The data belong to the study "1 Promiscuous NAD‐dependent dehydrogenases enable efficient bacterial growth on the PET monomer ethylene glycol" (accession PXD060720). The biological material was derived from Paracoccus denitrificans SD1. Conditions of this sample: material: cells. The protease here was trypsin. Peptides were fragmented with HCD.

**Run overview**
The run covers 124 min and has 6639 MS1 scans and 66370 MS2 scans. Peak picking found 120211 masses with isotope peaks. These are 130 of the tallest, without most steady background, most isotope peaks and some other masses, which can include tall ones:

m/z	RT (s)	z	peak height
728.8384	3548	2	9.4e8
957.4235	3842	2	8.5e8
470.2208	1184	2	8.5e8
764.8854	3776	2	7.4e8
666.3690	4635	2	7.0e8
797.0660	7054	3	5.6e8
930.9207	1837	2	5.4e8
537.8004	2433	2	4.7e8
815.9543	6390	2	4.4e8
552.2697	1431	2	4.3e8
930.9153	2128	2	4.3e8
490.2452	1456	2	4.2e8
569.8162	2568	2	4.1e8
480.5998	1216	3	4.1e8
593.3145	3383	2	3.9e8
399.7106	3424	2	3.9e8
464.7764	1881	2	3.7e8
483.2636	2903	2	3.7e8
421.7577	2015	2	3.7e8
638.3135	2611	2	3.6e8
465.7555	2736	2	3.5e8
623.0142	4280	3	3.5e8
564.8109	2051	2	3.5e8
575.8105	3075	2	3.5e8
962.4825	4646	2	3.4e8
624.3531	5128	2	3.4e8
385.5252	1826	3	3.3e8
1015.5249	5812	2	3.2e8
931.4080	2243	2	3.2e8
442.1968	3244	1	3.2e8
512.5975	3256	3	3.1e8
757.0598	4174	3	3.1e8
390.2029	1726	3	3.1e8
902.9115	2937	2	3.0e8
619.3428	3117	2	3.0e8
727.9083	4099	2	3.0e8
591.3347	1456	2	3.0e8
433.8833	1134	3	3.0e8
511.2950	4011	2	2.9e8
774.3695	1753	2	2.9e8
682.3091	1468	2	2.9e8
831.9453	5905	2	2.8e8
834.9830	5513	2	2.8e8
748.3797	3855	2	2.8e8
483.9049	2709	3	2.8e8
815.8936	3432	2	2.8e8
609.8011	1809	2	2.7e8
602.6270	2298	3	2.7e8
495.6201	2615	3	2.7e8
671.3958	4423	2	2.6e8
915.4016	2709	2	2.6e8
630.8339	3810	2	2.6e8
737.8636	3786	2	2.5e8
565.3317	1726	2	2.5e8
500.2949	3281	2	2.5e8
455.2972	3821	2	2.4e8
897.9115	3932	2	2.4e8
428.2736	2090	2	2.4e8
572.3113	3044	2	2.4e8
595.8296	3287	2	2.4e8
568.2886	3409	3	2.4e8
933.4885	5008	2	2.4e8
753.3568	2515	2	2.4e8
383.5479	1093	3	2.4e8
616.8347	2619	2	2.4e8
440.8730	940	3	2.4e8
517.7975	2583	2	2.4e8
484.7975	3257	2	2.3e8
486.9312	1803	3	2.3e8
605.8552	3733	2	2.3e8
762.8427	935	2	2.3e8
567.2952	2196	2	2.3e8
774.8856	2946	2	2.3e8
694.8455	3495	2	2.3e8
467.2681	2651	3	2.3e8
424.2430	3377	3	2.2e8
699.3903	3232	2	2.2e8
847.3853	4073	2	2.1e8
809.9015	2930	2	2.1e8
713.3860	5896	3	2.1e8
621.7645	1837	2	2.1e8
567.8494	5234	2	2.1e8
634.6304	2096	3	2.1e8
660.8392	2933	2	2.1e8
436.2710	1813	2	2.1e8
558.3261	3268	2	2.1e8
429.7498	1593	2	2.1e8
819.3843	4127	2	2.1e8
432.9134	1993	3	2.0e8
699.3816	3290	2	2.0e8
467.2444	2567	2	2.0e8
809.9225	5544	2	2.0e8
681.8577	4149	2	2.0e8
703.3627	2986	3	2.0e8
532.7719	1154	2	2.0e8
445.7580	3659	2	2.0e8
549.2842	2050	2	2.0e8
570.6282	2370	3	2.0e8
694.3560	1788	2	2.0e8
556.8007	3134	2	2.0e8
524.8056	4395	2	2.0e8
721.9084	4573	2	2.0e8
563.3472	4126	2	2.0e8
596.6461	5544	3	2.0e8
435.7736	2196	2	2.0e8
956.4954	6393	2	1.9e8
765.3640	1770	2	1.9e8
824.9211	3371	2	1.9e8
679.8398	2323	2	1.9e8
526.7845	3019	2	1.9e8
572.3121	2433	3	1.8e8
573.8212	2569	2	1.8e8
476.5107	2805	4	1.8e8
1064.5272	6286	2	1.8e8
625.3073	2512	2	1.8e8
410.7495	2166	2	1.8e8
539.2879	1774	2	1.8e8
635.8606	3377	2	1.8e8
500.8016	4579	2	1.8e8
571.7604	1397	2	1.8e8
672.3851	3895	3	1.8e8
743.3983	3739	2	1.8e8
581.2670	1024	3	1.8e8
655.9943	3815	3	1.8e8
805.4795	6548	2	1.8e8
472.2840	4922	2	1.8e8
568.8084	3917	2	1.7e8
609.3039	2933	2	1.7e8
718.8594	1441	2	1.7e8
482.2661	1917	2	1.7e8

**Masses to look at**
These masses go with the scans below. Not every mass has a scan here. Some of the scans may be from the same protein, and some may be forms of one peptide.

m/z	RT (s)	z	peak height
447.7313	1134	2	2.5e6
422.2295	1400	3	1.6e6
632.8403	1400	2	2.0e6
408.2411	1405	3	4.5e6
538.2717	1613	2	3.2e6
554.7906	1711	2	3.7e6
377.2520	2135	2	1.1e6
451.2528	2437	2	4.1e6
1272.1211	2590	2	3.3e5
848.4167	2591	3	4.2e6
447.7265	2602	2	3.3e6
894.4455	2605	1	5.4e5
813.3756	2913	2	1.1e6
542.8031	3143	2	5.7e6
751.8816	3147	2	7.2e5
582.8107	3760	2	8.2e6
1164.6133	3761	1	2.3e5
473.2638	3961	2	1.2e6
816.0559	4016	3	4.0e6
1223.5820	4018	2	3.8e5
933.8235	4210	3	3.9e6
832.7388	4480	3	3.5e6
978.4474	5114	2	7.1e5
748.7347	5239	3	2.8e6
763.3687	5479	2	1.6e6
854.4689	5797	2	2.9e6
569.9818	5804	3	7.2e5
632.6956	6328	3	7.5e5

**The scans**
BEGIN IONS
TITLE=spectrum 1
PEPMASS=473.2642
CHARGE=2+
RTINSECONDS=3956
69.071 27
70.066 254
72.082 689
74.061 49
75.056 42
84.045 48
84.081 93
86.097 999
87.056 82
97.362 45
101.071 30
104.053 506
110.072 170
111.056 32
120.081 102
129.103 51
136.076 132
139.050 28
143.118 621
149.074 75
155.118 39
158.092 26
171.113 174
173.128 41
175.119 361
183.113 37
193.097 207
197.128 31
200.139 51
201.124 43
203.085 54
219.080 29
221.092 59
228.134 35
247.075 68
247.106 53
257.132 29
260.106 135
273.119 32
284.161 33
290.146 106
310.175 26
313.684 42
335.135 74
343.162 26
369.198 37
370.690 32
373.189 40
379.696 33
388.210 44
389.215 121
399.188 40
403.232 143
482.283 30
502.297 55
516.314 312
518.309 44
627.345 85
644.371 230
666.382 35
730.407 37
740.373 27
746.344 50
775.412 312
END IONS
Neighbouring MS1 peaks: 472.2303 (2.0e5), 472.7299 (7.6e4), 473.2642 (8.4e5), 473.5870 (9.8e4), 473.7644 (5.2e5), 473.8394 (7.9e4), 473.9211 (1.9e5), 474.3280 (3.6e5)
Annotation: y1 +R = 175.119; y2 +D = 290.146; y3 +I = 403.232; y4 +L = 516.314; y5 +Q = 644.371; y6 +M = 775.412; y6²⁺ = 388.210; b2 +GI = 171.113; y1-NH3 = 158.092; y2-NH3 = 273.119; y5-NH3 = 627.345; y5-H2O²⁺ = 313.684; y6-NH3²⁺ = 379.696; a2 = 143.118; MQ internal = 260.106; IMQ internal = 373.189; imm Q-NH3 = 84.045; imm L/I = 86.097; imm Q = 101.071; imm M = 104.053
Best hit: GIMQLIDR
Chance of being right: 0.99
Source protein: PfkB domain protein (Pden_2872, A1B612)

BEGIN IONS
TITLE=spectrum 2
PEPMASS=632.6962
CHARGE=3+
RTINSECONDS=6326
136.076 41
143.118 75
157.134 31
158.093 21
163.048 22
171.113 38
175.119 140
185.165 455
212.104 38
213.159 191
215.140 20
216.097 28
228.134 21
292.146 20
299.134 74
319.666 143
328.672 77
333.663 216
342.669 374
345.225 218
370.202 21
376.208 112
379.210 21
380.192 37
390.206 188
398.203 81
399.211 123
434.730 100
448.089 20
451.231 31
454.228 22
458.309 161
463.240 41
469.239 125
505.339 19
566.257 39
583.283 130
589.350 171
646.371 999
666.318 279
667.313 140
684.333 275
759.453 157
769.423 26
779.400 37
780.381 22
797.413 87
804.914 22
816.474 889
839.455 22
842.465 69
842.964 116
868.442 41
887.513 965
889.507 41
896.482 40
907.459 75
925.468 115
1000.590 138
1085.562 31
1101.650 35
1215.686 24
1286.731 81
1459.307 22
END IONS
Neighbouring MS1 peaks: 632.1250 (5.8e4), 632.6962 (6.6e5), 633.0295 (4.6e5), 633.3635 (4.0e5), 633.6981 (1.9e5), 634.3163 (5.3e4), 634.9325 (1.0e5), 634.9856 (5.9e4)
Annotation: y1 +R = 175.119; y3 +GL = 345.225; y4 +L = 458.309; y5 +M = 589.350; y6 +G = 646.371; y7 +L = 759.453; y8 +G = 816.474; y9 +A = 887.513; y10 +L = 1000.590; y11 +T = 1101.650; y12 +N = 1215.686; y13 +A = 1286.731; y18²⁺ = 842.465; b2 +LV = 213.159; b10 = 896.482; y1-NH3 = 158.093; a2 = 185.165; VA-CO internal = 143.118; VA internal = 171.113; PGG internal = 212.104; TL internal = 215.140; NT internal = 216.097; GLG internal = 228.134; PGGS internal = 299.134; PGGSV internal = 398.203; PGGSVA internal = 469.239; y18²⁺ iso1 = 842.964
Best hit: LVPGGSVANTLAGLGMLGLR
Chance of being right: 0.99
Source protein: PfkB domain protein (Pden_2872, A1B612)

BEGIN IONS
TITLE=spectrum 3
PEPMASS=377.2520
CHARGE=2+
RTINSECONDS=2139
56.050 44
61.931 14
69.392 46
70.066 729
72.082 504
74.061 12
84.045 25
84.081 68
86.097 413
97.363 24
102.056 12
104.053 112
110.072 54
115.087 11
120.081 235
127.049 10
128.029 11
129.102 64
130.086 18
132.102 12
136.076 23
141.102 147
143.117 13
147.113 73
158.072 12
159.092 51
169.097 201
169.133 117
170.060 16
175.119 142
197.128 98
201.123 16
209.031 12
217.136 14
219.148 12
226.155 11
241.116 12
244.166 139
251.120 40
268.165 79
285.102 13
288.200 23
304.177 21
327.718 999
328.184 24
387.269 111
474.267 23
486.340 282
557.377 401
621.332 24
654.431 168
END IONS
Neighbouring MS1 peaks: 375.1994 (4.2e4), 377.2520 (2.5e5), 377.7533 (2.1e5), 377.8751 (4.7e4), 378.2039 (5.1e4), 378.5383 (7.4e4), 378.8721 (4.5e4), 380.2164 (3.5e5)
Annotation: y1 +R = 175.119; y2 +L = 288.200; y3 +V = 387.269; y4 +V = 486.340; y5 +A = 557.377; y6 +P = 654.431; y6²⁺ = 327.718; b2 +VP = 197.128; b3 +A = 268.165; a2 = 169.133; PA-CO internal = 141.102; PA internal = 169.097; imm P = 70.066; imm V = 72.082; imm L/I = 86.097
Best hit: VPAVVLR
Chance of being right: 0.99
Source protein: TIGR02281 family clan AA aspartic protease (Pden_0905, A1B0H2)

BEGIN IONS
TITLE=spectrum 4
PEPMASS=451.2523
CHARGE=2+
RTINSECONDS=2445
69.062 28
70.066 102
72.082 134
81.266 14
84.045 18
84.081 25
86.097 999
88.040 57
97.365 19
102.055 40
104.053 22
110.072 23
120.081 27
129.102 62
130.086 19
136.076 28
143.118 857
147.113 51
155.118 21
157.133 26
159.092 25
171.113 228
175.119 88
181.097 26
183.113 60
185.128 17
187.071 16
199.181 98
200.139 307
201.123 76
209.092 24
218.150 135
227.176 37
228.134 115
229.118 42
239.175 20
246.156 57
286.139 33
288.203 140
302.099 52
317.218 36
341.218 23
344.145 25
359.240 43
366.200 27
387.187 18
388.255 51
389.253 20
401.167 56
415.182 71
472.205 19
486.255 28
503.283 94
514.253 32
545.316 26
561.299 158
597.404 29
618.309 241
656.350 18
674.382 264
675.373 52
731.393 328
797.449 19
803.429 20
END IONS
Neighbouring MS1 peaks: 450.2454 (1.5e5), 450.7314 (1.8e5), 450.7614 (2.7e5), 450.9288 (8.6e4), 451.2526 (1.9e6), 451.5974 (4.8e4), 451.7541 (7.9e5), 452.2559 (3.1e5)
Annotation: y1 +K = 147.113; y2 +A = 218.150; y3 +V = 317.218; y4 +A = 388.255; y5 +D = 503.283; y6 +D = 618.309; y7 +L = 731.393; y7²⁺ = 366.200; b2 +GL = 171.113; b5 +LDD = 514.253; y1-H2O = 129.102; y1-NH3 = 130.086; y2-H2O = 200.139; y2-NH3 = 201.123; y5-NH3 = 486.255; a2 = 143.118; DA internal = 187.071; LL-CO internal = 199.181; LL internal = 227.176; LD internal = 229.118; DAV internal = 286.139; DDA internal = 302.099; LDD internal = 344.145; DDAV internal = 401.167; LDDA internal = 415.182; imm V = 72.082; imm K-NH3 = 84.081; imm L/I = 86.097; imm D = 88.040
Best hit: GLLDDAVAK
Chance of being right: 0.99
Source protein: Aldehyde dehydrogenase (Pden_0180, A1AYF2)

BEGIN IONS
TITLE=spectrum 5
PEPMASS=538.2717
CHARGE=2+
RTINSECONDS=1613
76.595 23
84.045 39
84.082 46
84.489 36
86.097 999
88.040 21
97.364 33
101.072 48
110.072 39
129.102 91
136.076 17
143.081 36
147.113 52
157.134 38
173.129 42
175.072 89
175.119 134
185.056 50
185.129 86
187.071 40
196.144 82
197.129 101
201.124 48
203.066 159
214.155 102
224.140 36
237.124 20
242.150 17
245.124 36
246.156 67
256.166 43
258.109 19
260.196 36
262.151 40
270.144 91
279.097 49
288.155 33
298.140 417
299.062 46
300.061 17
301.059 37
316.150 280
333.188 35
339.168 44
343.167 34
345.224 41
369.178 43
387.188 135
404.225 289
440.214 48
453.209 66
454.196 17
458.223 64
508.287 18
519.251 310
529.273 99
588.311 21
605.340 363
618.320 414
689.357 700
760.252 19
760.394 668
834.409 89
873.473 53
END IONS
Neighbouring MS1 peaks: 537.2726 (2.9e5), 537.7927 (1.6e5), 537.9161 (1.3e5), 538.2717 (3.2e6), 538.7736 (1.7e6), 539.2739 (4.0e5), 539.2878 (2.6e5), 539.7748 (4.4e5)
Annotation: y1 +R = 175.119; y2 +S = 262.151; y3 +A = 333.188; y4 +A = 404.225; y5 +D = 519.251; y6 +V = 618.320; y7 +A = 689.357; y8 +A = 760.394; y9 +L = 873.473; b2 +DS = 203.066; b3 +L = 316.150; b4 +A = 387.188; b5 +A = 458.223; y2-NH3 = 245.124; b2-H2O = 185.056; b3-H2O = 298.140; b4-H2O = 369.178; b5-H2O = 440.214; a1 = 88.040; a2 = 175.072; a3 = 288.155; AA internal = 143.081; LA-CO internal = 157.134; SL-CO internal = 173.129; LA internal = 185.129; DA internal = 187.071; SL internal = 201.124; LAA internal = 256.166; DAA internal = 258.109; imm L/I = 86.097
Best hit: DSLAAVDAASR
Chance of being right: 0.99
Source protein: Aldehyde dehydrogenase (Pden_0180, A1AYF2)
Looks chimeric with: QLNDPYVAR [z=2] - b2 = 242.150; y2 = 246.156; y3 = 345.224; y4 = 508.287; y5 = 605.340; y7 = 834.409

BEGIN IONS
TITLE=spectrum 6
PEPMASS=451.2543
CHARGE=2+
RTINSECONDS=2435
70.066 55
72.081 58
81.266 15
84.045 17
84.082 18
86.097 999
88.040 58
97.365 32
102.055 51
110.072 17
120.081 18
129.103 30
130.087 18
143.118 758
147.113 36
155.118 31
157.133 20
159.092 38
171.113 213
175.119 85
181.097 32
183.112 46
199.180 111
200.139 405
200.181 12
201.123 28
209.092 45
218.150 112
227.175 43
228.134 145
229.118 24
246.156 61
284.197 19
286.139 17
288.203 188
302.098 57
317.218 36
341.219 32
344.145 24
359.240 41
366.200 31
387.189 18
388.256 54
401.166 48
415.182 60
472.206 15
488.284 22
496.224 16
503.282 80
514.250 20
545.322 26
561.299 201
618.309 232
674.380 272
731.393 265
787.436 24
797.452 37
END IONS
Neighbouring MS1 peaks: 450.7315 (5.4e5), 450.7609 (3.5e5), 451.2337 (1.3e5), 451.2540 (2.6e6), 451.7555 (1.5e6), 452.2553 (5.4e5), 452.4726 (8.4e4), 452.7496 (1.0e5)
The same precursor as scan 4 and at about the same time. Recurring here: that scan's y1, y2, y3, y4, y5, y6, y7 and y7²⁺.
Annotation: y1 +K = 147.113; y2 +A = 218.150; y3 +V = 317.218; y4 +A = 388.256; y5 +D = 503.282; y6 +D = 618.309; y7 +L = 731.393; y7²⁺ = 366.200; b2 +GL = 171.113; b3 +L = 284.197; b5 +DD = 514.250; y1-H2O = 129.103; y1-NH3 = 130.087; y2-H2O = 200.139; y2-NH3 = 201.123; a2 = 143.118; LL-CO internal = 199.180; LL internal = 227.175; LD internal = 229.118; DAV internal = 286.139; DDA internal = 302.098; LDD internal = 344.145; DDAV internal = 401.166; LDDA internal = 415.182; imm V = 72.081; imm K-NH3 = 84.082; imm L/I = 86.097; imm D = 88.040
Best hit: GLLDDAVAK
Chance of being right: 0.99
Source protein: Aldehyde dehydrogenase (Pden_0180, A1AYF2)

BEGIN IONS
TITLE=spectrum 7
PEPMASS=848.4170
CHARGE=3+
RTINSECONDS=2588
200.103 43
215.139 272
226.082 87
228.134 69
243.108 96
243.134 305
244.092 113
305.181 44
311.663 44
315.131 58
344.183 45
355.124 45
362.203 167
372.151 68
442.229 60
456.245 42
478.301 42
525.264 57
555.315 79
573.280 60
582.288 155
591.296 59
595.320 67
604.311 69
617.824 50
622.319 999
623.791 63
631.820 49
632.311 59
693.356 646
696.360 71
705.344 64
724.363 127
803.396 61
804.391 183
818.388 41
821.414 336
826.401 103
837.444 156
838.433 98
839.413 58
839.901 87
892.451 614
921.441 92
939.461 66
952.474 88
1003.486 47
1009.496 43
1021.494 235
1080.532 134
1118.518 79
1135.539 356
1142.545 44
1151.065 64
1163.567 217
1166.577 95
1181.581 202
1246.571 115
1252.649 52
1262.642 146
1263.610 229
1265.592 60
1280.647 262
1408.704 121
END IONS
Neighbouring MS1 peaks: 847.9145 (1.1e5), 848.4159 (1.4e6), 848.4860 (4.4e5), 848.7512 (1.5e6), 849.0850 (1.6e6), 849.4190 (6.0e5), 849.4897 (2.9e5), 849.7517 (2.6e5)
Annotation: y3 +GTK = 305.181; y4 +G = 362.203; y5 +Y = 525.264; y6 +P = 622.319; y6²⁺ = 311.663; y7 +A = 693.356; y8 +Q = 821.414; y9 +A = 892.451; y10 +E = 1021.494; y11 +N = 1135.539; y23²⁺ = 1151.065; b2 +LE = 243.134; b3 +T = 344.183; b7 = 724.363; b8 +I = 837.444; b9 +N(deam) = 952.474; b10 +G = 1009.496; b11 +A = 1080.532; b12 +T = 1181.581; b12²⁺ = 591.296; b13 +V = 1280.647; b14 +Q = 1408.704; b16²⁺ +NE = 826.401; y6-H2O = 604.311; y8-H2O = 803.396; y8-NH3 = 804.391; y10-H2O = 1003.486; y11-NH3 = 1118.518; y12-NH3 = 1246.571; y12-NH3²⁺ = 623.791; y23-NH3²⁺ = 1142.545; b12-H2O = 1163.567; b12-H2O²⁺ = 582.288; b13-H2O = 1262.642; b13-H2O²⁺ = 631.820; a2 = 215.139; a13 = 1252.649; AQ internal = 200.103; NE-H2O internal = 226.082; VQ internal = 228.134; QN internal = 243.108; NE internal = 244.092; NEA internal = 315.131; QNE internal = 372.151
Best hit: LETGSVHIN(deam)GATVQNEAQAPYGGTK
Chance of being right: 0.98
Source protein: Aldehyde dehydrogenase (Pden_0180, A1AYF2)

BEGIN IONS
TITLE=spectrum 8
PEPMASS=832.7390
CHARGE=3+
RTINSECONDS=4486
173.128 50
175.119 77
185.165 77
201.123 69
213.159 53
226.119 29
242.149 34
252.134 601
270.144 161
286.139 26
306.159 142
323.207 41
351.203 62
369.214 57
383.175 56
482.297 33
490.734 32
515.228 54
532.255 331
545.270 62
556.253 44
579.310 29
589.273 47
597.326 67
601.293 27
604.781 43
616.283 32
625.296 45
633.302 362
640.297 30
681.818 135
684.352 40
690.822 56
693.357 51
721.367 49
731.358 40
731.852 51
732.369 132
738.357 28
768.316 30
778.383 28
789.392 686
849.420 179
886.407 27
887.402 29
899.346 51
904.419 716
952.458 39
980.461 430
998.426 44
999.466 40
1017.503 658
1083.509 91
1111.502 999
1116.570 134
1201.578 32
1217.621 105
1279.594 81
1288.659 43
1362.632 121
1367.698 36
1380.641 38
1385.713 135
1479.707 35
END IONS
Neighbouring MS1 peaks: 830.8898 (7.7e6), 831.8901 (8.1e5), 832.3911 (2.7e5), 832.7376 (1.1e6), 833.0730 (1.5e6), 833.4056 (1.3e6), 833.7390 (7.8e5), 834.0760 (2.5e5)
Annotation: y1 +R = 175.119; y2 +M = 306.159; y4 +PE = 532.255; y5 +T = 633.302; y6 +V = 732.369; y7 +G = 789.392; y8 +D = 904.419; y9 +L = 1017.503; y10 +V = 1116.570; y11 +T = 1217.621; y12 +A = 1288.659; y13 +P = 1385.713; y13²⁺ = 693.357; b2 +IV = 213.159; b8 = 721.367; b9 +G = 778.383; b10 +A = 849.420; b11 +M = 980.461; b11²⁺ = 490.734; b12 +M = 1111.502; b12²⁺ = 556.253; b13²⁺ +P = 604.781; b14 +A = 1279.594; b14²⁺ = 640.297; b15 +T = 1380.641; b15²⁺ = 690.822; b16 +V = 1479.707; y4-NH3 = 515.228; y8-H2O = 886.407; y13-H2O = 1367.698; y13-H2O²⁺ = 684.352; b4-H2O = 323.207; b15-H2O = 1362.632; b15-H2O²⁺ = 681.818; b16-H2O²⁺ = 731.358; a2 = 185.165; a12 = 1083.509; TV-CO internal = 173.128; TV internal = 201.123; PAT-H2O internal = 252.134; PAT internal = 270.144; LDG internal = 286.139; PATV internal = 369.214; PATVL internal = 482.297; PATVLD internal = 597.326
Best hit: IVAGGHGEGAMMPATVLDGVTPEMR
Chance of being right: 0.99
Source protein: Aldehyde dehydrogenase (Pden_0180, A1AYF2)

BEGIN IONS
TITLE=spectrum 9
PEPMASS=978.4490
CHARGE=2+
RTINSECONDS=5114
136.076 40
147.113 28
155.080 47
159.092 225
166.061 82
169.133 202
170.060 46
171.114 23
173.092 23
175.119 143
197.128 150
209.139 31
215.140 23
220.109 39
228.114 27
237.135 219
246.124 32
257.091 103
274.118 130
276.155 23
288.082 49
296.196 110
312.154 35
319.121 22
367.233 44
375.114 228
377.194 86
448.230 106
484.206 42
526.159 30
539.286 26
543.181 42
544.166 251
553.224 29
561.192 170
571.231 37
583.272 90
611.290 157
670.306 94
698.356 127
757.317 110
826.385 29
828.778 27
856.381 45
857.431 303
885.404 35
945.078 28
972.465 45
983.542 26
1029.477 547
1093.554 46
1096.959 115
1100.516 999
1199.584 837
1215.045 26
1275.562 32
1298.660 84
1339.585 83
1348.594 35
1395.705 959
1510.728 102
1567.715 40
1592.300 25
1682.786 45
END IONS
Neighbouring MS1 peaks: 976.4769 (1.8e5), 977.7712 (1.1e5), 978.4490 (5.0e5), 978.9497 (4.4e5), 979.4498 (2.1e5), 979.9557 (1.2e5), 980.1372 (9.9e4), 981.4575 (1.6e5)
Annotation: no ion series assigned
Best hit: none found

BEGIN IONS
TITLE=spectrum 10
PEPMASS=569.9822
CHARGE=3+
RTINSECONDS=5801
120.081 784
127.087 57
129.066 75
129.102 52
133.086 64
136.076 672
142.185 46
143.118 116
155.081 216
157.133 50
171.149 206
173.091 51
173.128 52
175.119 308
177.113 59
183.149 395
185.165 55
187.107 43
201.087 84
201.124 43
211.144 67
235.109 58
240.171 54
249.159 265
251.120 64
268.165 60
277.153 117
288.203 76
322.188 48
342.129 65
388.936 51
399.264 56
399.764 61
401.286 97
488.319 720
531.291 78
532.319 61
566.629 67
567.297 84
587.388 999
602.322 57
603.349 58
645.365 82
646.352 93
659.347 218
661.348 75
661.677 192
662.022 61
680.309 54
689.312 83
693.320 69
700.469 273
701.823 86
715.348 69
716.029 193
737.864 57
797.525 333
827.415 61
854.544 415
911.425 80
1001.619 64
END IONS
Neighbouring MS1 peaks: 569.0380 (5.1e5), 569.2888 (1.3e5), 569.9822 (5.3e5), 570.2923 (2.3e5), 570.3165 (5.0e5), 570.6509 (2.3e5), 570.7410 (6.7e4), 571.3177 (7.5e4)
Annotation: y1 +R = 175.119; y2 +I = 288.203; y3 +I = 401.286; y4 +S = 488.319; y5 +V = 587.388; y6 +I = 700.469; y7 +P = 797.525; y7²⁺ = 399.264; y8 +G = 854.544; y9 +F = 1001.619; b2 +IY = 277.153; b8 = 911.425; b6-H2O = 689.312; a2 = 249.159; GP-CO internal = 127.087; GP internal = 155.081; AE-CO internal = 173.091; SI-CO internal = 173.128; PI-CO internal = 183.149; VS internal = 187.107; AE internal = 201.087; SI internal = 201.124; PI internal = 211.144; YA internal = 235.109; GPI internal = 268.165; imm F = 120.081; imm Y = 136.076
Best hit: IYAEETFGPIVSIIR
Chance of being right: 0.99
Source protein: Aldehyde dehydrogenase (Pden_0180, A1AYF2)

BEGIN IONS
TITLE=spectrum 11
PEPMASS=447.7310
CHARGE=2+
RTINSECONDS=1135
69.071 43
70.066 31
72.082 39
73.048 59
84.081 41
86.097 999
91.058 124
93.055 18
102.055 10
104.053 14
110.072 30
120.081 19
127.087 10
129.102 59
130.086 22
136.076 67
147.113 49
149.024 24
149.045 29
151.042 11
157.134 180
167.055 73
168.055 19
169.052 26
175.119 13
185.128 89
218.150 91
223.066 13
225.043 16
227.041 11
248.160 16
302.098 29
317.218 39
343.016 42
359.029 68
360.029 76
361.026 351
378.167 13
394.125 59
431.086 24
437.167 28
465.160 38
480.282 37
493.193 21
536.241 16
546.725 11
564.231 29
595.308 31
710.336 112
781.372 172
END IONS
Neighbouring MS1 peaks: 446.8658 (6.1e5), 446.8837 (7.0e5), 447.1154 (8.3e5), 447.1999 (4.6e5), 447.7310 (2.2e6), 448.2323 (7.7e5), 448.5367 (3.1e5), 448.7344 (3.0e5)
Annotation: y1 +K = 147.113; y2 +A = 218.150; y3 +V = 317.218; y4 +Y = 480.282; y5 +D = 595.308; y6 +D = 710.336; y7 +A = 781.372; b2 +IA = 185.128; y1-H2O = 129.102; y1-NH3 = 130.086; a2 = 157.134; ADD internal = 302.098; DYV internal = 378.167; DDY internal = 394.125; ADDY internal = 465.160; DDYV internal = 493.193; imm V = 72.082; imm K-NH3 = 84.081; imm L/I = 86.097; imm Y = 136.076
Best hit: IADDYVAK
Chance of being right: 0.99
Source protein: Aldehyde dehydrogenase (Pden_0180, A1AYF2)

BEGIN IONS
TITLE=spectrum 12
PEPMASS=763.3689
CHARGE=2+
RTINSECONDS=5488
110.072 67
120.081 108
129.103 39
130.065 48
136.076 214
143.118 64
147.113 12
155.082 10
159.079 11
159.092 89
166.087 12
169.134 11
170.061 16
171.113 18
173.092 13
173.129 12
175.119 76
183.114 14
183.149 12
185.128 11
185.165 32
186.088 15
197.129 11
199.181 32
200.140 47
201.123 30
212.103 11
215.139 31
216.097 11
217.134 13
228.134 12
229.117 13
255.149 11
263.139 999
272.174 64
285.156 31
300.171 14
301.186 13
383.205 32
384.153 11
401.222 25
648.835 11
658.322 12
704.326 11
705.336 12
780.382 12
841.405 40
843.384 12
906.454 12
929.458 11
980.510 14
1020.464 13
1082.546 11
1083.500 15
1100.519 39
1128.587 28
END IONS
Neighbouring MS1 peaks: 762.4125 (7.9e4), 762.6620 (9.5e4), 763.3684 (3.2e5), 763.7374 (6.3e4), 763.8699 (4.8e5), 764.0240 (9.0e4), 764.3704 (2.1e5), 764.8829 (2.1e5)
Annotation: y1 +F = 166.087; y2 +P = 263.139; b2 +WL = 300.171; b3 +T = 401.222; b10 = 1100.519; b3-H2O = 383.205; b7-NH3 = 841.405; b10-H2O = 1082.546; b10-NH3 = 1083.500; a2 = 272.174; GQ internal = 186.088; LT-H2O internal = 197.129; LT internal = 215.139; QS internal = 216.097; imm F = 120.081; imm Y = 136.076; imm W = 159.092
Best hit: WLTIEQSGQGYPF
Chance of being right: 0.90
Source protein: Aldehyde dehydrogenase (Pden_0180, A1AYF2)

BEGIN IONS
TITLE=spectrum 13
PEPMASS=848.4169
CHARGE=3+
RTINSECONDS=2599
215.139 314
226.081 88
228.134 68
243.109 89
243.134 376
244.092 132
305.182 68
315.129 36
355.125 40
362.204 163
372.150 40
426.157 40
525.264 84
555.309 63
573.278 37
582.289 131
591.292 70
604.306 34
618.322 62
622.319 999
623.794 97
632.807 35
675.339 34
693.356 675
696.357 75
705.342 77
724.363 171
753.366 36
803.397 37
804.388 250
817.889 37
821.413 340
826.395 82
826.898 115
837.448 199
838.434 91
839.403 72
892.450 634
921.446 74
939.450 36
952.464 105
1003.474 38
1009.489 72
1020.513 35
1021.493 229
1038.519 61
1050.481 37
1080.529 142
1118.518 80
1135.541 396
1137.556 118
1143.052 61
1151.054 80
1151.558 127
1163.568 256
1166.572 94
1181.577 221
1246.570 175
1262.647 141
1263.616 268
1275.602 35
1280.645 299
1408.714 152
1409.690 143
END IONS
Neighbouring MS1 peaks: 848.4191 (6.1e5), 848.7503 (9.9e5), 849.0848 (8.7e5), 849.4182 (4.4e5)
Same precursor as scan 7 and at about the same time. The peaks in common include scan 7's y5, y6, y7, y8, y9, y10, y11 and y23²⁺.
Annotation: y3 +GTK = 305.182; y4 +G = 362.204; y5 +Y = 525.264; y6 +P = 622.319; y7 +A = 693.356; y8 +Q = 821.413; y9 +A = 892.450; y10 +E = 1021.493; y11 +N = 1135.541; y23²⁺ = 1151.054; b2 +LE = 243.134; b7 = 724.363; b8 +I = 837.448; b9 +N(deam) = 952.464; b10 +G = 1009.489; b11 +A = 1080.529; b12 +T = 1181.577; b12²⁺ = 591.292; b13 +V = 1280.645; b14 +Q = 1408.714; b16²⁺ +NE = 826.395; y6-H2O = 604.306; y7-H2O = 675.339; y8-H2O = 803.397; y8-NH3 = 804.388; y10-H2O = 1003.474; y11-NH3 = 1118.518; y12-NH3 = 1246.570; y12-NH3²⁺ = 623.794; b12-H2O = 1163.568; b12-H2O²⁺ = 582.289; b13-H2O = 1262.647; b15-NH3²⁺ = 753.366; b16-NH3²⁺ = 817.889; a2 = 215.139; NE-H2O internal = 226.081; VQ internal = 228.134; QN internal = 243.109; NE internal = 244.092; NEA internal = 315.129; QNE internal = 372.150; b16²⁺ iso1 = 826.898; y23²⁺ iso1 = 1151.558
Best hit: LETGSVHIN(deam)GATVQNEAQAPYGGTK
Chance of being right: 0.95
Source protein: Aldehyde dehydrogenase (Pden_0180, A1AYF2)

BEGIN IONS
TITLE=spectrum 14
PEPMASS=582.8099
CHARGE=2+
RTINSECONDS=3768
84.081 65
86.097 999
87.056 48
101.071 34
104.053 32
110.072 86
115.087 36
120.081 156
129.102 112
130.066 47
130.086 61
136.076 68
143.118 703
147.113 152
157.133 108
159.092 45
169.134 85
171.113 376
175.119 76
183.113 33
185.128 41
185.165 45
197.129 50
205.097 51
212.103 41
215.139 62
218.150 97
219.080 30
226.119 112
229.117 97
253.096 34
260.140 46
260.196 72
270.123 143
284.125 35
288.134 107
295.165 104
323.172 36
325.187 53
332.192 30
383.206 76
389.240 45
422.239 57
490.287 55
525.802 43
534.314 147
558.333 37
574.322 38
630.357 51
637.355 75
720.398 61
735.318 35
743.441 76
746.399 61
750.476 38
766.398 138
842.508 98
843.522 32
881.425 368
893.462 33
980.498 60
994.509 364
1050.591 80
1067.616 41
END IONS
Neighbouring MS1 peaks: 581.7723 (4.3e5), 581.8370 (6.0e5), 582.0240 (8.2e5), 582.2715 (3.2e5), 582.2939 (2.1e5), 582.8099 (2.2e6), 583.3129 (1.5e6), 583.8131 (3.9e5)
Annotation: y1 +K = 147.113; y2 +L = 260.196; y3 +E = 389.240; y4 +T = 490.287; y5 +F = 637.355; y6 +E = 766.398; y7 +D = 881.425; y8 +I = 994.509; b2 +AV = 171.113; y1-H2O = 129.102; y1-NH3 = 130.086; a2 = 143.118; ID internal = 229.117; imm K-NH3 = 84.081; imm L/I = 86.097; imm F = 120.081
Best hit: AVIDEFTELK
Chance of being right: 0.99
Source protein: Aldehyde dehydrogenase (Pden_0180, A1AYF2)

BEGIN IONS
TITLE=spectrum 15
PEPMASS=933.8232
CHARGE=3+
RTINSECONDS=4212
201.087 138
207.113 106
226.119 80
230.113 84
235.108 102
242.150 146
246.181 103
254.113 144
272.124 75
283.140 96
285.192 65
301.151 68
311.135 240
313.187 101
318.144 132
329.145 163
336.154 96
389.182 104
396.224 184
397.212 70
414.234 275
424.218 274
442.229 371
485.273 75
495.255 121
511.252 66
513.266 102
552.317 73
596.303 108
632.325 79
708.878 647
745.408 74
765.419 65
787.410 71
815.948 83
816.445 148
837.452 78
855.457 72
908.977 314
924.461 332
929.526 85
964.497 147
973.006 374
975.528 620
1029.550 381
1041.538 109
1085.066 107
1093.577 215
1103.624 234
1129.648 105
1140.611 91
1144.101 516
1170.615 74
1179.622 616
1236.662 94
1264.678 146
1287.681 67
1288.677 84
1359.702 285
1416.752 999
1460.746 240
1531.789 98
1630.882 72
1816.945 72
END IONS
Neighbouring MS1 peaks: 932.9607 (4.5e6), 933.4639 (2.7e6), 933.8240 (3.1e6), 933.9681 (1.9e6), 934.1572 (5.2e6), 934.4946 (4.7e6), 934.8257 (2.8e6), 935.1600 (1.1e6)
Annotation: y9 = 975.528; y10 +K = 1103.624; y10²⁺ = 552.317; y13 +PTD = 1416.752; y13²⁺ = 708.878; y14²⁺ +I = 765.419; y15 +T = 1630.882; y15²⁺ = 815.948; y17 +GE = 1816.945; y17²⁺ = 908.977; y18²⁺ +Q = 973.006; y19²⁺ +I = 1029.550; y20²⁺ +Q = 1093.577; y21²⁺ +T = 1144.101; y22²⁺ +A = 1179.622; y24²⁺ +GL = 1264.678; b2 +EA = 201.087; b3 +A = 272.124; b4 +G = 329.145; b5 +L = 442.229; b6 +A = 513.266; b9 +TQI = 855.457; y18-NH3²⁺ = 964.497; y20-NH3²⁺ = 1085.066; y22-H2O²⁺ = 1170.615; b3-H2O = 254.113; b4-H2O = 311.135; b5-H2O = 424.218; b6-H2O = 495.255; b7-H2O = 596.303; b9-H2O = 837.452; a4 = 301.151; a5 = 414.234; a6 = 485.273; TQ internal = 230.113; QI internal = 242.150; AAGL internal = 313.187; y15²⁺ iso1 = 816.445
Best hit: EAAGLATQIQGETIPTDKPGTLSMTLR
Chance of being right: 0.99
Source protein: Aldehyde dehydrogenase (Pden_0180, A1AYF2)

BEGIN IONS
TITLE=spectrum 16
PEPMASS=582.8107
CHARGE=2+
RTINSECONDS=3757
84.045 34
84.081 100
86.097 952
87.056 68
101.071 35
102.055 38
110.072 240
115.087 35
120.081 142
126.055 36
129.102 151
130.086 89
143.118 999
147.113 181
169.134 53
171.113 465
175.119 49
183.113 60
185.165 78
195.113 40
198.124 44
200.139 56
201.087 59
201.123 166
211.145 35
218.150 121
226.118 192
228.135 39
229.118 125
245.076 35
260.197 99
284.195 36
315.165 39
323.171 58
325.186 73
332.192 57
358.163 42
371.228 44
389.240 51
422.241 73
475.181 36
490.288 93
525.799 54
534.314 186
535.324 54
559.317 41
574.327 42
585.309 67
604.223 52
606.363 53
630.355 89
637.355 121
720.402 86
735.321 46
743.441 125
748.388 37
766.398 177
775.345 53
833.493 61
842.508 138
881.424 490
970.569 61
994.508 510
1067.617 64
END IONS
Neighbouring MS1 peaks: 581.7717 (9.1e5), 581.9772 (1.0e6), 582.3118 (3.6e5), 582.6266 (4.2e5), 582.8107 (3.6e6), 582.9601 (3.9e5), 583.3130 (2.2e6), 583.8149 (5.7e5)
The same precursor as scan 14 and at about the same time. Shared peaks include that scan's y1, y2, y3, y4, y5, y6, y7 and y8.
Annotation: y1 +K = 147.113; y2 +L = 260.197; y3 +E = 389.240; y4 +T = 490.288; y5 +F = 637.355; y6 +E = 766.398; y7 +D = 881.424; y8 +I = 994.508; b2 +AV = 171.113; b3 +I = 284.195; y1-H2O = 129.102; y1-NH3 = 130.086; y3-H2O = 371.228; y6-H2O = 748.388; a2 = 143.118; ID-CO internal = 201.123; ID internal = 229.118; DE internal = 245.076; IDE internal = 358.163; imm E-H2O = 84.045; imm K-NH3 = 84.081; imm L/I = 86.097; imm E = 102.055; imm F = 120.081
Best hit: AVIDEFTELK
Chance of being right: 0.99
Source protein: Aldehyde dehydrogenase (Pden_0180, A1AYF2)

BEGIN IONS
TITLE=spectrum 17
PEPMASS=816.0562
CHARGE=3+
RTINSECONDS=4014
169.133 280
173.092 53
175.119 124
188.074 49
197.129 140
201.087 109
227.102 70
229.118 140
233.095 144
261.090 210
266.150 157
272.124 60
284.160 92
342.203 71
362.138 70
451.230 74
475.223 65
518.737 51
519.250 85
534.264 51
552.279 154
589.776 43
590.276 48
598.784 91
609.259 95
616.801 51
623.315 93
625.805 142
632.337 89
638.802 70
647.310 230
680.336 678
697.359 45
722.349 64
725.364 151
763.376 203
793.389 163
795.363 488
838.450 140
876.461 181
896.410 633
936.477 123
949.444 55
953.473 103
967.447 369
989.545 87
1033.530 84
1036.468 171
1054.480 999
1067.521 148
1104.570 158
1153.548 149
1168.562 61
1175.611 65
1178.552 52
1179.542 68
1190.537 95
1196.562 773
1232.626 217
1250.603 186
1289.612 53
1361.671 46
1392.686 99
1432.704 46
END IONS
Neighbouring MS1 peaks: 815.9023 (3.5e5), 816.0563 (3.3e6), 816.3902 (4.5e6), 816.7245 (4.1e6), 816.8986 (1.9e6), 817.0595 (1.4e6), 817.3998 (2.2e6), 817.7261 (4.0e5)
Annotation: y1 +R = 175.119; y3 +FE = 451.230; y4 +T = 552.279; y5 +A = 623.315; y6 +G = 680.336; y7 +D = 795.363; y8 +T = 896.410; y9 +A = 967.447; y10 +S = 1054.480; y11 +V = 1153.548; y12 +P = 1250.603; y12²⁺ = 625.805; b2 +ME = 261.090; b3 +T = 362.138; b4 +L = 475.223; b6 +LH = 725.364; b7 +I = 838.450; b8 +D = 953.473; b9 +N = 1067.521; b9²⁺ = 534.264; b10 +E = 1196.562; b10²⁺ = 598.784; b11²⁺ +P = 647.310; b12 +V = 1392.686; y9-H2O = 949.444; y10-H2O = 1036.468; y10-H2O²⁺ = 518.737; y12-H2O²⁺ = 616.801; b10-H2O = 1178.552; b10-NH3 = 1179.542; b10-H2O²⁺ = 589.776; b10-NH3²⁺ = 590.276; b11-NH3²⁺ = 638.802; a2 = 233.095; a10 = 1168.562; PV-CO internal = 169.133; AT internal = 173.092; PV internal = 197.129; EP internal = 227.102; ID internal = 229.118; PVS-H2O internal = 266.150; PVS internal = 284.160
Best hit: METLLHIDNEPVSATDGATFER
Chance of being right: 0.99
Source protein: Aldehyde dehydrogenase (Pden_0180, A1AYF2)

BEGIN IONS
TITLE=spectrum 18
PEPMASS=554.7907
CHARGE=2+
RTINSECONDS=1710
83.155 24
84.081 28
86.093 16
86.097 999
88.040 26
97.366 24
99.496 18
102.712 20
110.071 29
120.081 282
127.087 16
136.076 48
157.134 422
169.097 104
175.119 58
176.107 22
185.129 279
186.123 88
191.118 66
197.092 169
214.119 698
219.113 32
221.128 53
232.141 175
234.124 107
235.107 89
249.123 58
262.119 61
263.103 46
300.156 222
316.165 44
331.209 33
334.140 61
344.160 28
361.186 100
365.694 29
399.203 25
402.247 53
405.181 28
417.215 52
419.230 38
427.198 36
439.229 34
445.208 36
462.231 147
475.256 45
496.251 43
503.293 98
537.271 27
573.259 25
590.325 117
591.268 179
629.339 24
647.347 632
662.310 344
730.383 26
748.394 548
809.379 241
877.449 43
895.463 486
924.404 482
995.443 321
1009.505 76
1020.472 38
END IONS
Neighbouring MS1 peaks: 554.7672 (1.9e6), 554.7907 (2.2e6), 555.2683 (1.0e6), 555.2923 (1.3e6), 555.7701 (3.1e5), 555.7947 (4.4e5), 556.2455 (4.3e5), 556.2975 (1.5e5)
Annotation: y1 +R = 175.119; y2 +G = 232.141; y3 +V = 331.209; y4 +A = 402.247; y5 +T = 503.293; y6 +S = 590.325; y7 +G = 647.347; y8 +T = 748.394; y9 +F = 895.463; y10 +N = 1009.505; b2 +VN = 214.119; b3 +F = 361.186; b4 +T = 462.231; b9 = 877.449; y7-H2O = 629.339; y8-H2O = 730.383; y8-H2O²⁺ = 365.694; y9-H2O²⁺ = 439.229; y10-H2O²⁺ = 496.251; b2-NH3 = 197.092; b3-NH3 = 344.160; b4-NH3 = 445.208; a2 = 186.123; FT-CO internal = 221.128; NF-CO internal = 234.124; FT internal = 249.123; NF internal = 262.119; imm F = 120.081
Best hit: VNFTGSTAVGR
Chance of being right: 0.99
Source protein: Aldehyde dehydrogenase (Pden_0180, A1AYF2)
Looks chimeric with: IADFAETEGR [z=2] - b2 = 185.129; b3 = 300.156; y6 = 662.310; y7 = 809.379; y8 = 924.404; y9 = 995.443

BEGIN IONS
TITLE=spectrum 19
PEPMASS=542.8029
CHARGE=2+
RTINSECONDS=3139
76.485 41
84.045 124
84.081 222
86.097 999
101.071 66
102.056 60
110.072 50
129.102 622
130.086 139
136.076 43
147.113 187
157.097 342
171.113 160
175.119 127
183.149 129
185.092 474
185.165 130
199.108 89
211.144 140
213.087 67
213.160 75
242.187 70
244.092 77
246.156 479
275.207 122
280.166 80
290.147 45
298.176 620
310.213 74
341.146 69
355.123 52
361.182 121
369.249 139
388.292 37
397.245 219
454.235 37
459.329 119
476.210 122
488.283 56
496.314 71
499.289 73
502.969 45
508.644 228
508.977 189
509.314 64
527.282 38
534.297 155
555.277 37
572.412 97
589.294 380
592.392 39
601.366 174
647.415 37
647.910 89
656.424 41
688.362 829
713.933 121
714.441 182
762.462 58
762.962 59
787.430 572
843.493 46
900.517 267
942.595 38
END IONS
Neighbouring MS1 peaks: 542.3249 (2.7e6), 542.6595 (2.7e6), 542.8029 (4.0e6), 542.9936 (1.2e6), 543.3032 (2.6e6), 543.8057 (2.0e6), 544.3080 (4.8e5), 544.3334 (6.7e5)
Annotation: y1 +R = 175.119; y2 +A = 246.156; y3 +D = 361.182; y4 +D = 476.210; y5 +L = 589.294; y6 +V = 688.362; y7 +V = 787.430; y8 +L = 900.517; y9²⁺ +P = 499.289; b2 +SP = 185.092; b3 +L = 298.176; b4 +V = 397.245; b5 +V = 496.314; b3-H2O = 280.166; a2 = 157.097; a4 = 369.249; PL-CO internal = 183.149; LV-CO internal = 185.165; PL internal = 211.144; LV internal = 213.160; PLV internal = 310.213; imm L/I = 86.097
Best hit: SPLVVLDDAR
Chance of being right: 0.99
Source protein: Aldehyde dehydrogenase (Pden_0180, A1AYF2)
Looks chimeric with: TPDQLKEQLLALKK [z=3] - y1 = 147.113; b2 = 199.108; y2 = 275.207; y3 = 388.292; y4 = 459.329; b5 = 555.277; y5 = 572.412; y8 = 942.595

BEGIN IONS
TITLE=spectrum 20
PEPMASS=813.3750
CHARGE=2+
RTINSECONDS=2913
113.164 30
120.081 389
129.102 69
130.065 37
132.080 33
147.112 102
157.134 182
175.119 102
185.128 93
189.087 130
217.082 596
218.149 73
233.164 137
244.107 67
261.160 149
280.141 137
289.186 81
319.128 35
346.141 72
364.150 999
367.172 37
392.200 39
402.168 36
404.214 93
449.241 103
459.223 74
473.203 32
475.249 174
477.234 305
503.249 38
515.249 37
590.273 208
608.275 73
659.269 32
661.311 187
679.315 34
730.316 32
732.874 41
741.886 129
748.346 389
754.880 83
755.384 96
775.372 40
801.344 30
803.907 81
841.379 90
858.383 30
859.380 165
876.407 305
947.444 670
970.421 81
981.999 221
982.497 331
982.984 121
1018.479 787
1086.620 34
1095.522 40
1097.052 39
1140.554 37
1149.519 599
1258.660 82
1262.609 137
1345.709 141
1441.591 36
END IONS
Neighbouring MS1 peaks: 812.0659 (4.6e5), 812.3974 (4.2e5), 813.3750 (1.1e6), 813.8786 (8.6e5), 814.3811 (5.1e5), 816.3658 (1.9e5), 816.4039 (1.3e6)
Annotation: y1 +K = 147.112; y2 +A = 218.149; y3 +A = 289.186; y4 +D = 404.214; y5 +A = 475.249; y6 +D = 590.273; y7 +A = 661.311; y8 +S = 748.346; y9 +Q = 876.407; y10 +A = 947.444; y11 +A = 1018.479; y12 +M = 1149.519; y13 +L = 1262.609; b2 +SE = 217.082; b3 +F = 364.150; b4 +L = 477.234; b5 +M = 608.275; b6 +A = 679.315; y1-H2O = 129.102; y9-NH3 = 859.380; b3-H2O = 346.141; b4-H2O = 459.223; a2 = 189.087; a4 = 449.241; FL-CO internal = 233.164; FL internal = 261.160; FLM internal = 392.200; imm F = 120.081
Best hit: SEFLMAAQSADADAAK
Chance of being right: 0.99
Source protein: PfkB domain protein (Pden_2872, A1B612)

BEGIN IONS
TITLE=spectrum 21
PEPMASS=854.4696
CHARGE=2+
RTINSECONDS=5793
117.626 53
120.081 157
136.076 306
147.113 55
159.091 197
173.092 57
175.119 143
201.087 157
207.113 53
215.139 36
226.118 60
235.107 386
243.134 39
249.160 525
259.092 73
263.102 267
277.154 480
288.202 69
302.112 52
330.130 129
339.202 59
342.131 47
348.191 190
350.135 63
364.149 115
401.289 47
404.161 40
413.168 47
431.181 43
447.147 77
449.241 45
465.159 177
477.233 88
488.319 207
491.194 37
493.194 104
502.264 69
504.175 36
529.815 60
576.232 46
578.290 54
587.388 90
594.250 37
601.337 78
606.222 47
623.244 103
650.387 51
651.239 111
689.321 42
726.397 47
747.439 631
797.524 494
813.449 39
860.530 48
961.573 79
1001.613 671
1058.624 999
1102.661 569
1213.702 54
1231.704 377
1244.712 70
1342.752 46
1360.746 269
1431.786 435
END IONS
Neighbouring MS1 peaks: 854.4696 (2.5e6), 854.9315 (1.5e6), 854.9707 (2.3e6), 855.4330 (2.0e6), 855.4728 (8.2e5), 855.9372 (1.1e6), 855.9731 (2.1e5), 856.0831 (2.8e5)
The same neutral mass as scan 10, at another charge and at about the same time. Shared peaks include that scan's b2, y1, y2, y3, y4, y5, y7 and y9.
Annotation: y1 +R = 175.119; y2 +I = 288.202; y3 +I = 401.289; y4 +S = 488.319; y5 +V = 587.388; y7 +PI = 797.524; y9 +FG = 1001.613; y10 +T = 1102.661; y11 +E = 1231.704; y12 +E = 1360.746; y13 +A = 1431.786; b2 +IY = 277.154; b3 +A = 348.191; b4 +E = 477.233; y11-H2O = 1213.702; a2 = 249.160; a4 = 449.241; AE-CO internal = 173.092; AE internal = 201.087; YA-CO internal = 207.113; YA internal = 235.107; EE internal = 259.092; AEE internal = 330.130; YAE internal = 364.149; YAEE internal = 493.194; imm F = 120.081; imm Y = 136.076
Best hit: IYAEETFGPIVSIIR
Chance of being right: 0.99
Source protein: Aldehyde dehydrogenase (Pden_0180, A1AYF2)
Looks chimeric with: DFSDWPTIPQLYVK [z=2] - y1 = 147.113; b2 = 263.102; b3 = 350.135; b4 = 465.159; y5 = 650.387; b5 = 651.239; y6 = 747.439; y8 = 961.573; y9 = 1058.624

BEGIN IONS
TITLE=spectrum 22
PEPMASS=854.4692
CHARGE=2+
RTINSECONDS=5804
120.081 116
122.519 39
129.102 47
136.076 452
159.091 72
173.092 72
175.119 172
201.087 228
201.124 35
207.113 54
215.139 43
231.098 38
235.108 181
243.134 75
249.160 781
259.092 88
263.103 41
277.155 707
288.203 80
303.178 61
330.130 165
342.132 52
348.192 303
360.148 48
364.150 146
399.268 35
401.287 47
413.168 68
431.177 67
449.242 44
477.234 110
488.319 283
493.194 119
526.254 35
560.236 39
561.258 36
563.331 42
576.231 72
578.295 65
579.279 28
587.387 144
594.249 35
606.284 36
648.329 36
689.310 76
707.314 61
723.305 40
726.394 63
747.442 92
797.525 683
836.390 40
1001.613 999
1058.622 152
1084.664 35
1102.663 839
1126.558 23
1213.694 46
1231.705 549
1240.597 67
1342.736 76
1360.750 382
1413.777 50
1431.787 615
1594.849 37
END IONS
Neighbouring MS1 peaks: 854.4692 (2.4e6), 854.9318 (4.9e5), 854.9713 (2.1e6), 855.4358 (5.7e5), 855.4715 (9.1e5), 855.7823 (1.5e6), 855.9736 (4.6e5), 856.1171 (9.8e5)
The same precursor as scan 21 and at about the same time. Recurring here: scan 21's y4, y5, y7, y9, y10, y11, y12 and y13.
Annotation: y1 +R = 175.119; y2 +I = 288.203; y3 +I = 401.287; y4 +S = 488.319; y5 +V = 587.387; y7 +PI = 797.525; y7²⁺ = 399.268; y9 +FG = 1001.613; y10 +T = 1102.663; y11 +E = 1231.705; y12 +E = 1360.750; y13 +A = 1431.787; y14 +Y = 1594.849; b2 +IY = 277.155; b3 +A = 348.192; b4 +E = 477.234; y11-H2O = 1213.694; y12-H2O = 1342.736; y13-H2O = 1413.777; b6-H2O = 689.310; b7-H2O = 836.390; a2 = 249.160; a4 = 449.242; AE-CO internal = 173.092; AE internal = 201.087; SI internal = 201.124; YA-CO internal = 207.113; ET internal = 231.098; YA internal = 235.108; EE internal = 259.092; AEE internal = 330.130; YAE internal = 364.150; AEET internal = 431.177; YAEE internal = 493.194; imm F = 120.081; imm Y = 136.076
Best hit: IYAEETFGPIVSIIR
Chance of being right: 0.99
Source protein: Aldehyde dehydrogenase (Pden_0180, A1AYF2)

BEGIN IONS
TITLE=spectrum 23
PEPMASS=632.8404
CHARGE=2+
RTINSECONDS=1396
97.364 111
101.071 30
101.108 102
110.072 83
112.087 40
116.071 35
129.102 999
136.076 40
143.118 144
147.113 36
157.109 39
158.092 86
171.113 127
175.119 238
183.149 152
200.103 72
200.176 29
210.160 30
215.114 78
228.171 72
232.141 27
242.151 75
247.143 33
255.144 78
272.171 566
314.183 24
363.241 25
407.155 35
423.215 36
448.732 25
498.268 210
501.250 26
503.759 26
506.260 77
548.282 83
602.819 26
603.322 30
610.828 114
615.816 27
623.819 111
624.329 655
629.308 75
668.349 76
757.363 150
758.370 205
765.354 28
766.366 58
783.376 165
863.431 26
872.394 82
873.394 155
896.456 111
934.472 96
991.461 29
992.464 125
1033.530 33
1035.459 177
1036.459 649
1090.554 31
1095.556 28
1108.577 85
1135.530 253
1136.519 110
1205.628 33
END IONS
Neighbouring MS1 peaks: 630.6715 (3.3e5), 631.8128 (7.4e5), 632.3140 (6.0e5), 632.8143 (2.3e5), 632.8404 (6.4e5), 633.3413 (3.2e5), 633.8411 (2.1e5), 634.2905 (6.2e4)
Relative to scan 18, this peptide measures about 156.10 Da heavier. Recurring here: that scan's y1 and y2. Shifted by that mass: scan 18's b9 to 1033.530 (b10 here).
Annotation: y1 +R = 175.119; y2 +G = 232.141; y11 = 1108.577; b8 = 863.431; b9 +A = 934.472; b10 +V = 1033.530; b11 +G = 1090.554; y1-H2O = 157.109; y1-NH3 = 158.092; y2-NH3 = 215.114; y3-NH3 = 314.183; y10-NH3 = 992.464; b8-H2O²⁺ = 423.215; p-NH3²⁺ = 624.329; imm R-NH3 = 112.087
Best hit: RVNFTGSTAVGR
Chance of being right: 0.90
Source protein: Aldehyde dehydrogenase (Pden_0180, A1AYF2)
Looks chimeric with: AVAQIDHNLER [z=2] - b2 = 171.113; b3 = 242.151; y5 = 668.349; y6 = 783.376; y7 = 896.456; y9 = 1095.556

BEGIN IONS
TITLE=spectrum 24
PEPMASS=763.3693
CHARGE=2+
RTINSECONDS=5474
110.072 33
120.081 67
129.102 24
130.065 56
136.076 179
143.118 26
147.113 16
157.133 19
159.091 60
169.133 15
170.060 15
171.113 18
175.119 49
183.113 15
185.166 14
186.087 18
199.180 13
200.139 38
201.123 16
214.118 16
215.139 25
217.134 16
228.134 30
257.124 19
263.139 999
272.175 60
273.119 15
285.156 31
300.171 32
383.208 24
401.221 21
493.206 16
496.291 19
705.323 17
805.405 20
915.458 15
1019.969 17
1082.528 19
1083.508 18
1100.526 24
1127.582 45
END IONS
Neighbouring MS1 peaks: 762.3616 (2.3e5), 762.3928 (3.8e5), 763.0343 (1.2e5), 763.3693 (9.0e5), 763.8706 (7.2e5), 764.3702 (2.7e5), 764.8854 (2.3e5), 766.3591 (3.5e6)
The same precursor as scan 12 and at about the same time. The peaks in common include scan 12's b2, b3, b10 and y2.
Annotation: y2 +PF = 263.139; b2 +WL = 300.171; b3 +T = 401.221; b8 = 915.458; b10 +QG = 1100.526; b3-H2O = 383.208; b4-H2O = 496.291; b10-H2O = 1082.528; b10-NH3 = 1083.508; a2 = 272.175; GQ internal = 186.087; LT internal = 215.139; QSG internal = 273.119; imm F = 120.081; imm Y = 136.076; imm W = 159.091
Best hit: WLTIEQSGQGYPF
Chance of being right: 0.90
Source protein: Aldehyde dehydrogenase (Pden_0180, A1AYF2)

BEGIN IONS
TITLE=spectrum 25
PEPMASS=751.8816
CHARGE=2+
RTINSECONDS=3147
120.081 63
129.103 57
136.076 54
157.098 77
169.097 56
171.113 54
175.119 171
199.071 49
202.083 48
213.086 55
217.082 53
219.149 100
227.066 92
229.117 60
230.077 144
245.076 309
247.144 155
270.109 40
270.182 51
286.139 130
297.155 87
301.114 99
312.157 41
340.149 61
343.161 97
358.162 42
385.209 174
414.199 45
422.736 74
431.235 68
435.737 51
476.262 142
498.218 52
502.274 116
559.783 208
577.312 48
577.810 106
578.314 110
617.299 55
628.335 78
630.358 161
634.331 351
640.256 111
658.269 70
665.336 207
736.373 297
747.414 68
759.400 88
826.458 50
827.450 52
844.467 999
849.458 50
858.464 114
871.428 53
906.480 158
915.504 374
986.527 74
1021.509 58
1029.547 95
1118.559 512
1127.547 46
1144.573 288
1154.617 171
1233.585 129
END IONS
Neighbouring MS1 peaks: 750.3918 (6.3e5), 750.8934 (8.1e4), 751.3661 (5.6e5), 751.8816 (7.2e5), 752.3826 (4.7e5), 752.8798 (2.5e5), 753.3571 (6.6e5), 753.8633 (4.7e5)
Annotation: y1 +R = 175.119; y4 +GQA = 431.235; y5 +A = 502.274; y6 +Y = 665.336; y7 +A = 736.373; y8 +L = 849.458; y9 +G = 906.480; y10 +D = 1021.509; y11 +P = 1118.559; y11²⁺ = 559.783; y12 +D = 1233.585; y12²⁺ = 617.299; b2 +VG = 157.098; b3 +I = 270.182; b4 +D = 385.209; a2 = 129.103; PDG internal = 270.109; GID internal = 286.139; imm Y = 136.076
Best hit: VGIDPDGLAYAGQAR
Chance of being right: 0.99
Source protein: TIGR02281 family clan AA aspartic protease (Pden_0905, A1B0H2)
Looks chimeric with: EDLNNAPIGTGPFR [z=2] - b2 = 245.076; b3 = 358.162; y4 = 476.262; y5 = 577.312; y6 = 634.331; y7 = 747.414; y8 = 844.467; y9 = 915.504; y10 = 1029.547

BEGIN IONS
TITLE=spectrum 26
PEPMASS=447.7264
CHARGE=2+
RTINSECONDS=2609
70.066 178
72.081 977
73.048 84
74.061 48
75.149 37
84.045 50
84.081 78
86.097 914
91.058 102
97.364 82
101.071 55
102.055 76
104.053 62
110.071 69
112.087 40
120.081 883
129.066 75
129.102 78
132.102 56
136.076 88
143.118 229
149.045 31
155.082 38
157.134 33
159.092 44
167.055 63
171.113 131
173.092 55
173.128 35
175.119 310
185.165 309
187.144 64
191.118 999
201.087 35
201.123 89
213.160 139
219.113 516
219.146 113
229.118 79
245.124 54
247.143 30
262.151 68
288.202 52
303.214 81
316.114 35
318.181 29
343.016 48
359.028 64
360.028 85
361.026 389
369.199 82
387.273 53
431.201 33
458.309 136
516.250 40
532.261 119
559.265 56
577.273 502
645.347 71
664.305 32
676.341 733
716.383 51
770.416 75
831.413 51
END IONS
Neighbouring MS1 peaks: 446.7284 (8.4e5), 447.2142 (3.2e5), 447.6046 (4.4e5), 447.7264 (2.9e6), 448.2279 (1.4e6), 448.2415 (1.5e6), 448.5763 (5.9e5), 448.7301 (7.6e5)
Annotation: y1 +R = 175.119; y2 +S = 262.151; y4 +EW = 577.273; y5 +V = 676.341; b2 +AF = 219.113; b3 +V = 318.181; y2-NH3 = 245.124; y3-NH3 = 431.201; y4-H2O = 559.265; a2 = 191.118; VE-CO internal = 201.123; VE internal = 229.118; FV internal = 247.143; imm V = 72.081; imm E-H2O = 84.045; imm E = 102.055; imm R-NH3 = 112.087; imm F = 120.081; imm W = 159.092
Best hit: AFVEWSR
Chance of being right: 0.95
Source protein: Aldehyde dehydrogenase (Pden_0180, A1AYF2)
Looks chimeric with: VLVAEDALYGHR [z=3] - b2 = 213.160; y3 = 369.199; y4 = 532.261; y5 = 645.347; y6 = 716.383; y7 = 831.413

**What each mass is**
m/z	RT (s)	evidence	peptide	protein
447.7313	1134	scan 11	IADDYVAK	Aldehyde dehydrogenase (A1AYF2)
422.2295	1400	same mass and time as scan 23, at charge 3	RVNFTGSTAVGR	Aldehyde dehydrogenase (A1AYF2)
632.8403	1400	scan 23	RVNFTGSTAVGR	Aldehyde dehydrogenase (A1AYF2)
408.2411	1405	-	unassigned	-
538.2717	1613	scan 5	DSLAAVDAASR	Aldehyde dehydrogenase (A1AYF2)
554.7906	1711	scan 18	VNFTGSTAVGR	Aldehyde dehydrogenase (A1AYF2)
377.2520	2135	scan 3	VPAVVLR	TIGR02281 family clan AA aspartic protease (A1B0H2)
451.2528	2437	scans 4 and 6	GLLDDAVAK	Aldehyde dehydrogenase (A1AYF2)
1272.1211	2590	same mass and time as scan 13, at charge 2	LETGSVHIN(deam)GATVQNEAQAPYGGTK	Aldehyde dehydrogenase (A1AYF2)
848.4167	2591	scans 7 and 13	LETGSVHIN(deam)GATVQNEAQAPYGGTK	Aldehyde dehydrogenase (A1AYF2)
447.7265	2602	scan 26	AFVEWSR	Aldehyde dehydrogenase (A1AYF2)
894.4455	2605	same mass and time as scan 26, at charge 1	AFVEWSR	Aldehyde dehydrogenase (A1AYF2)
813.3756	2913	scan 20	SEFLMAAQSADADAAK	PfkB domain protein (A1B612)
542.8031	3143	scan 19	SPLVVLDDAR	Aldehyde dehydrogenase (A1AYF2)
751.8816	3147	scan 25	VGIDPDGLAYAGQAR	TIGR02281 family clan AA aspartic protease (A1B0H2)
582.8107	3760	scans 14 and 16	AVIDEFTELK	Aldehyde dehydrogenase (A1AYF2)
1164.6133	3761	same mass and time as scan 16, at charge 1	AVIDEFTELK	Aldehyde dehydrogenase (A1AYF2)
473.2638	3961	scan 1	GIMQLIDR	PfkB domain protein (A1B612)
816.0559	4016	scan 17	METLLHIDNEPVSATDGATFER	Aldehyde dehydrogenase (A1AYF2)
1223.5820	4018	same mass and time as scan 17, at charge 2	METLLHIDNEPVSATDGATFER	Aldehyde dehydrogenase (A1AYF2)
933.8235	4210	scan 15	EAAGLATQIQGETIPTDKPGTLSMTLR	Aldehyde dehydrogenase (A1AYF2)
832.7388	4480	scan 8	IVAGGHGEGAMMPATVLDGVTPEMR	Aldehyde dehydrogenase (A1AYF2)
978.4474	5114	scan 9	unassigned	-
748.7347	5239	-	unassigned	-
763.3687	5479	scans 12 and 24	WLTIEQSGQGYPF	Aldehyde dehydrogenase (A1AYF2)
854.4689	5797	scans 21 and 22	IYAEETFGPIVSIIR	Aldehyde dehydrogenase (A1AYF2)
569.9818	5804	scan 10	IYAEETFGPIVSIIR	Aldehyde dehydrogenase (A1AYF2)
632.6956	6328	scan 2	LVPGGSVANTLAGLGMLGLR	PfkB domain protein (A1B612)

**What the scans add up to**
- Scans 1, 2 and 20: 3 peptides of PfkB domain protein (Pden_2872, A1B612). These scans cover residues 33-40, 43-58 and 61-80 of its 335 residues.
- Scans 3 and 25: 2 peptides of TIGR02281 family clan AA aspartic protease (Pden_0905, A1B0H2). These scans cover residues 115-129 and 155-161 of its 191 residues.
- Scans 4, 5, 6, 7, 8, 10, 11, 12, 13, 14, 15, 16, 17, 18, 19, 21, 22, 23, 24 and 26: 14 peptides of Aldehyde dehydrogenase (Pden_0180, A1AYF2). These scans cover residues 1-22, 41-58, 110-136, 223-234, 255-264, 296-303, 338-346, 350-389, 426-450 and 461-483 of its 483 residues.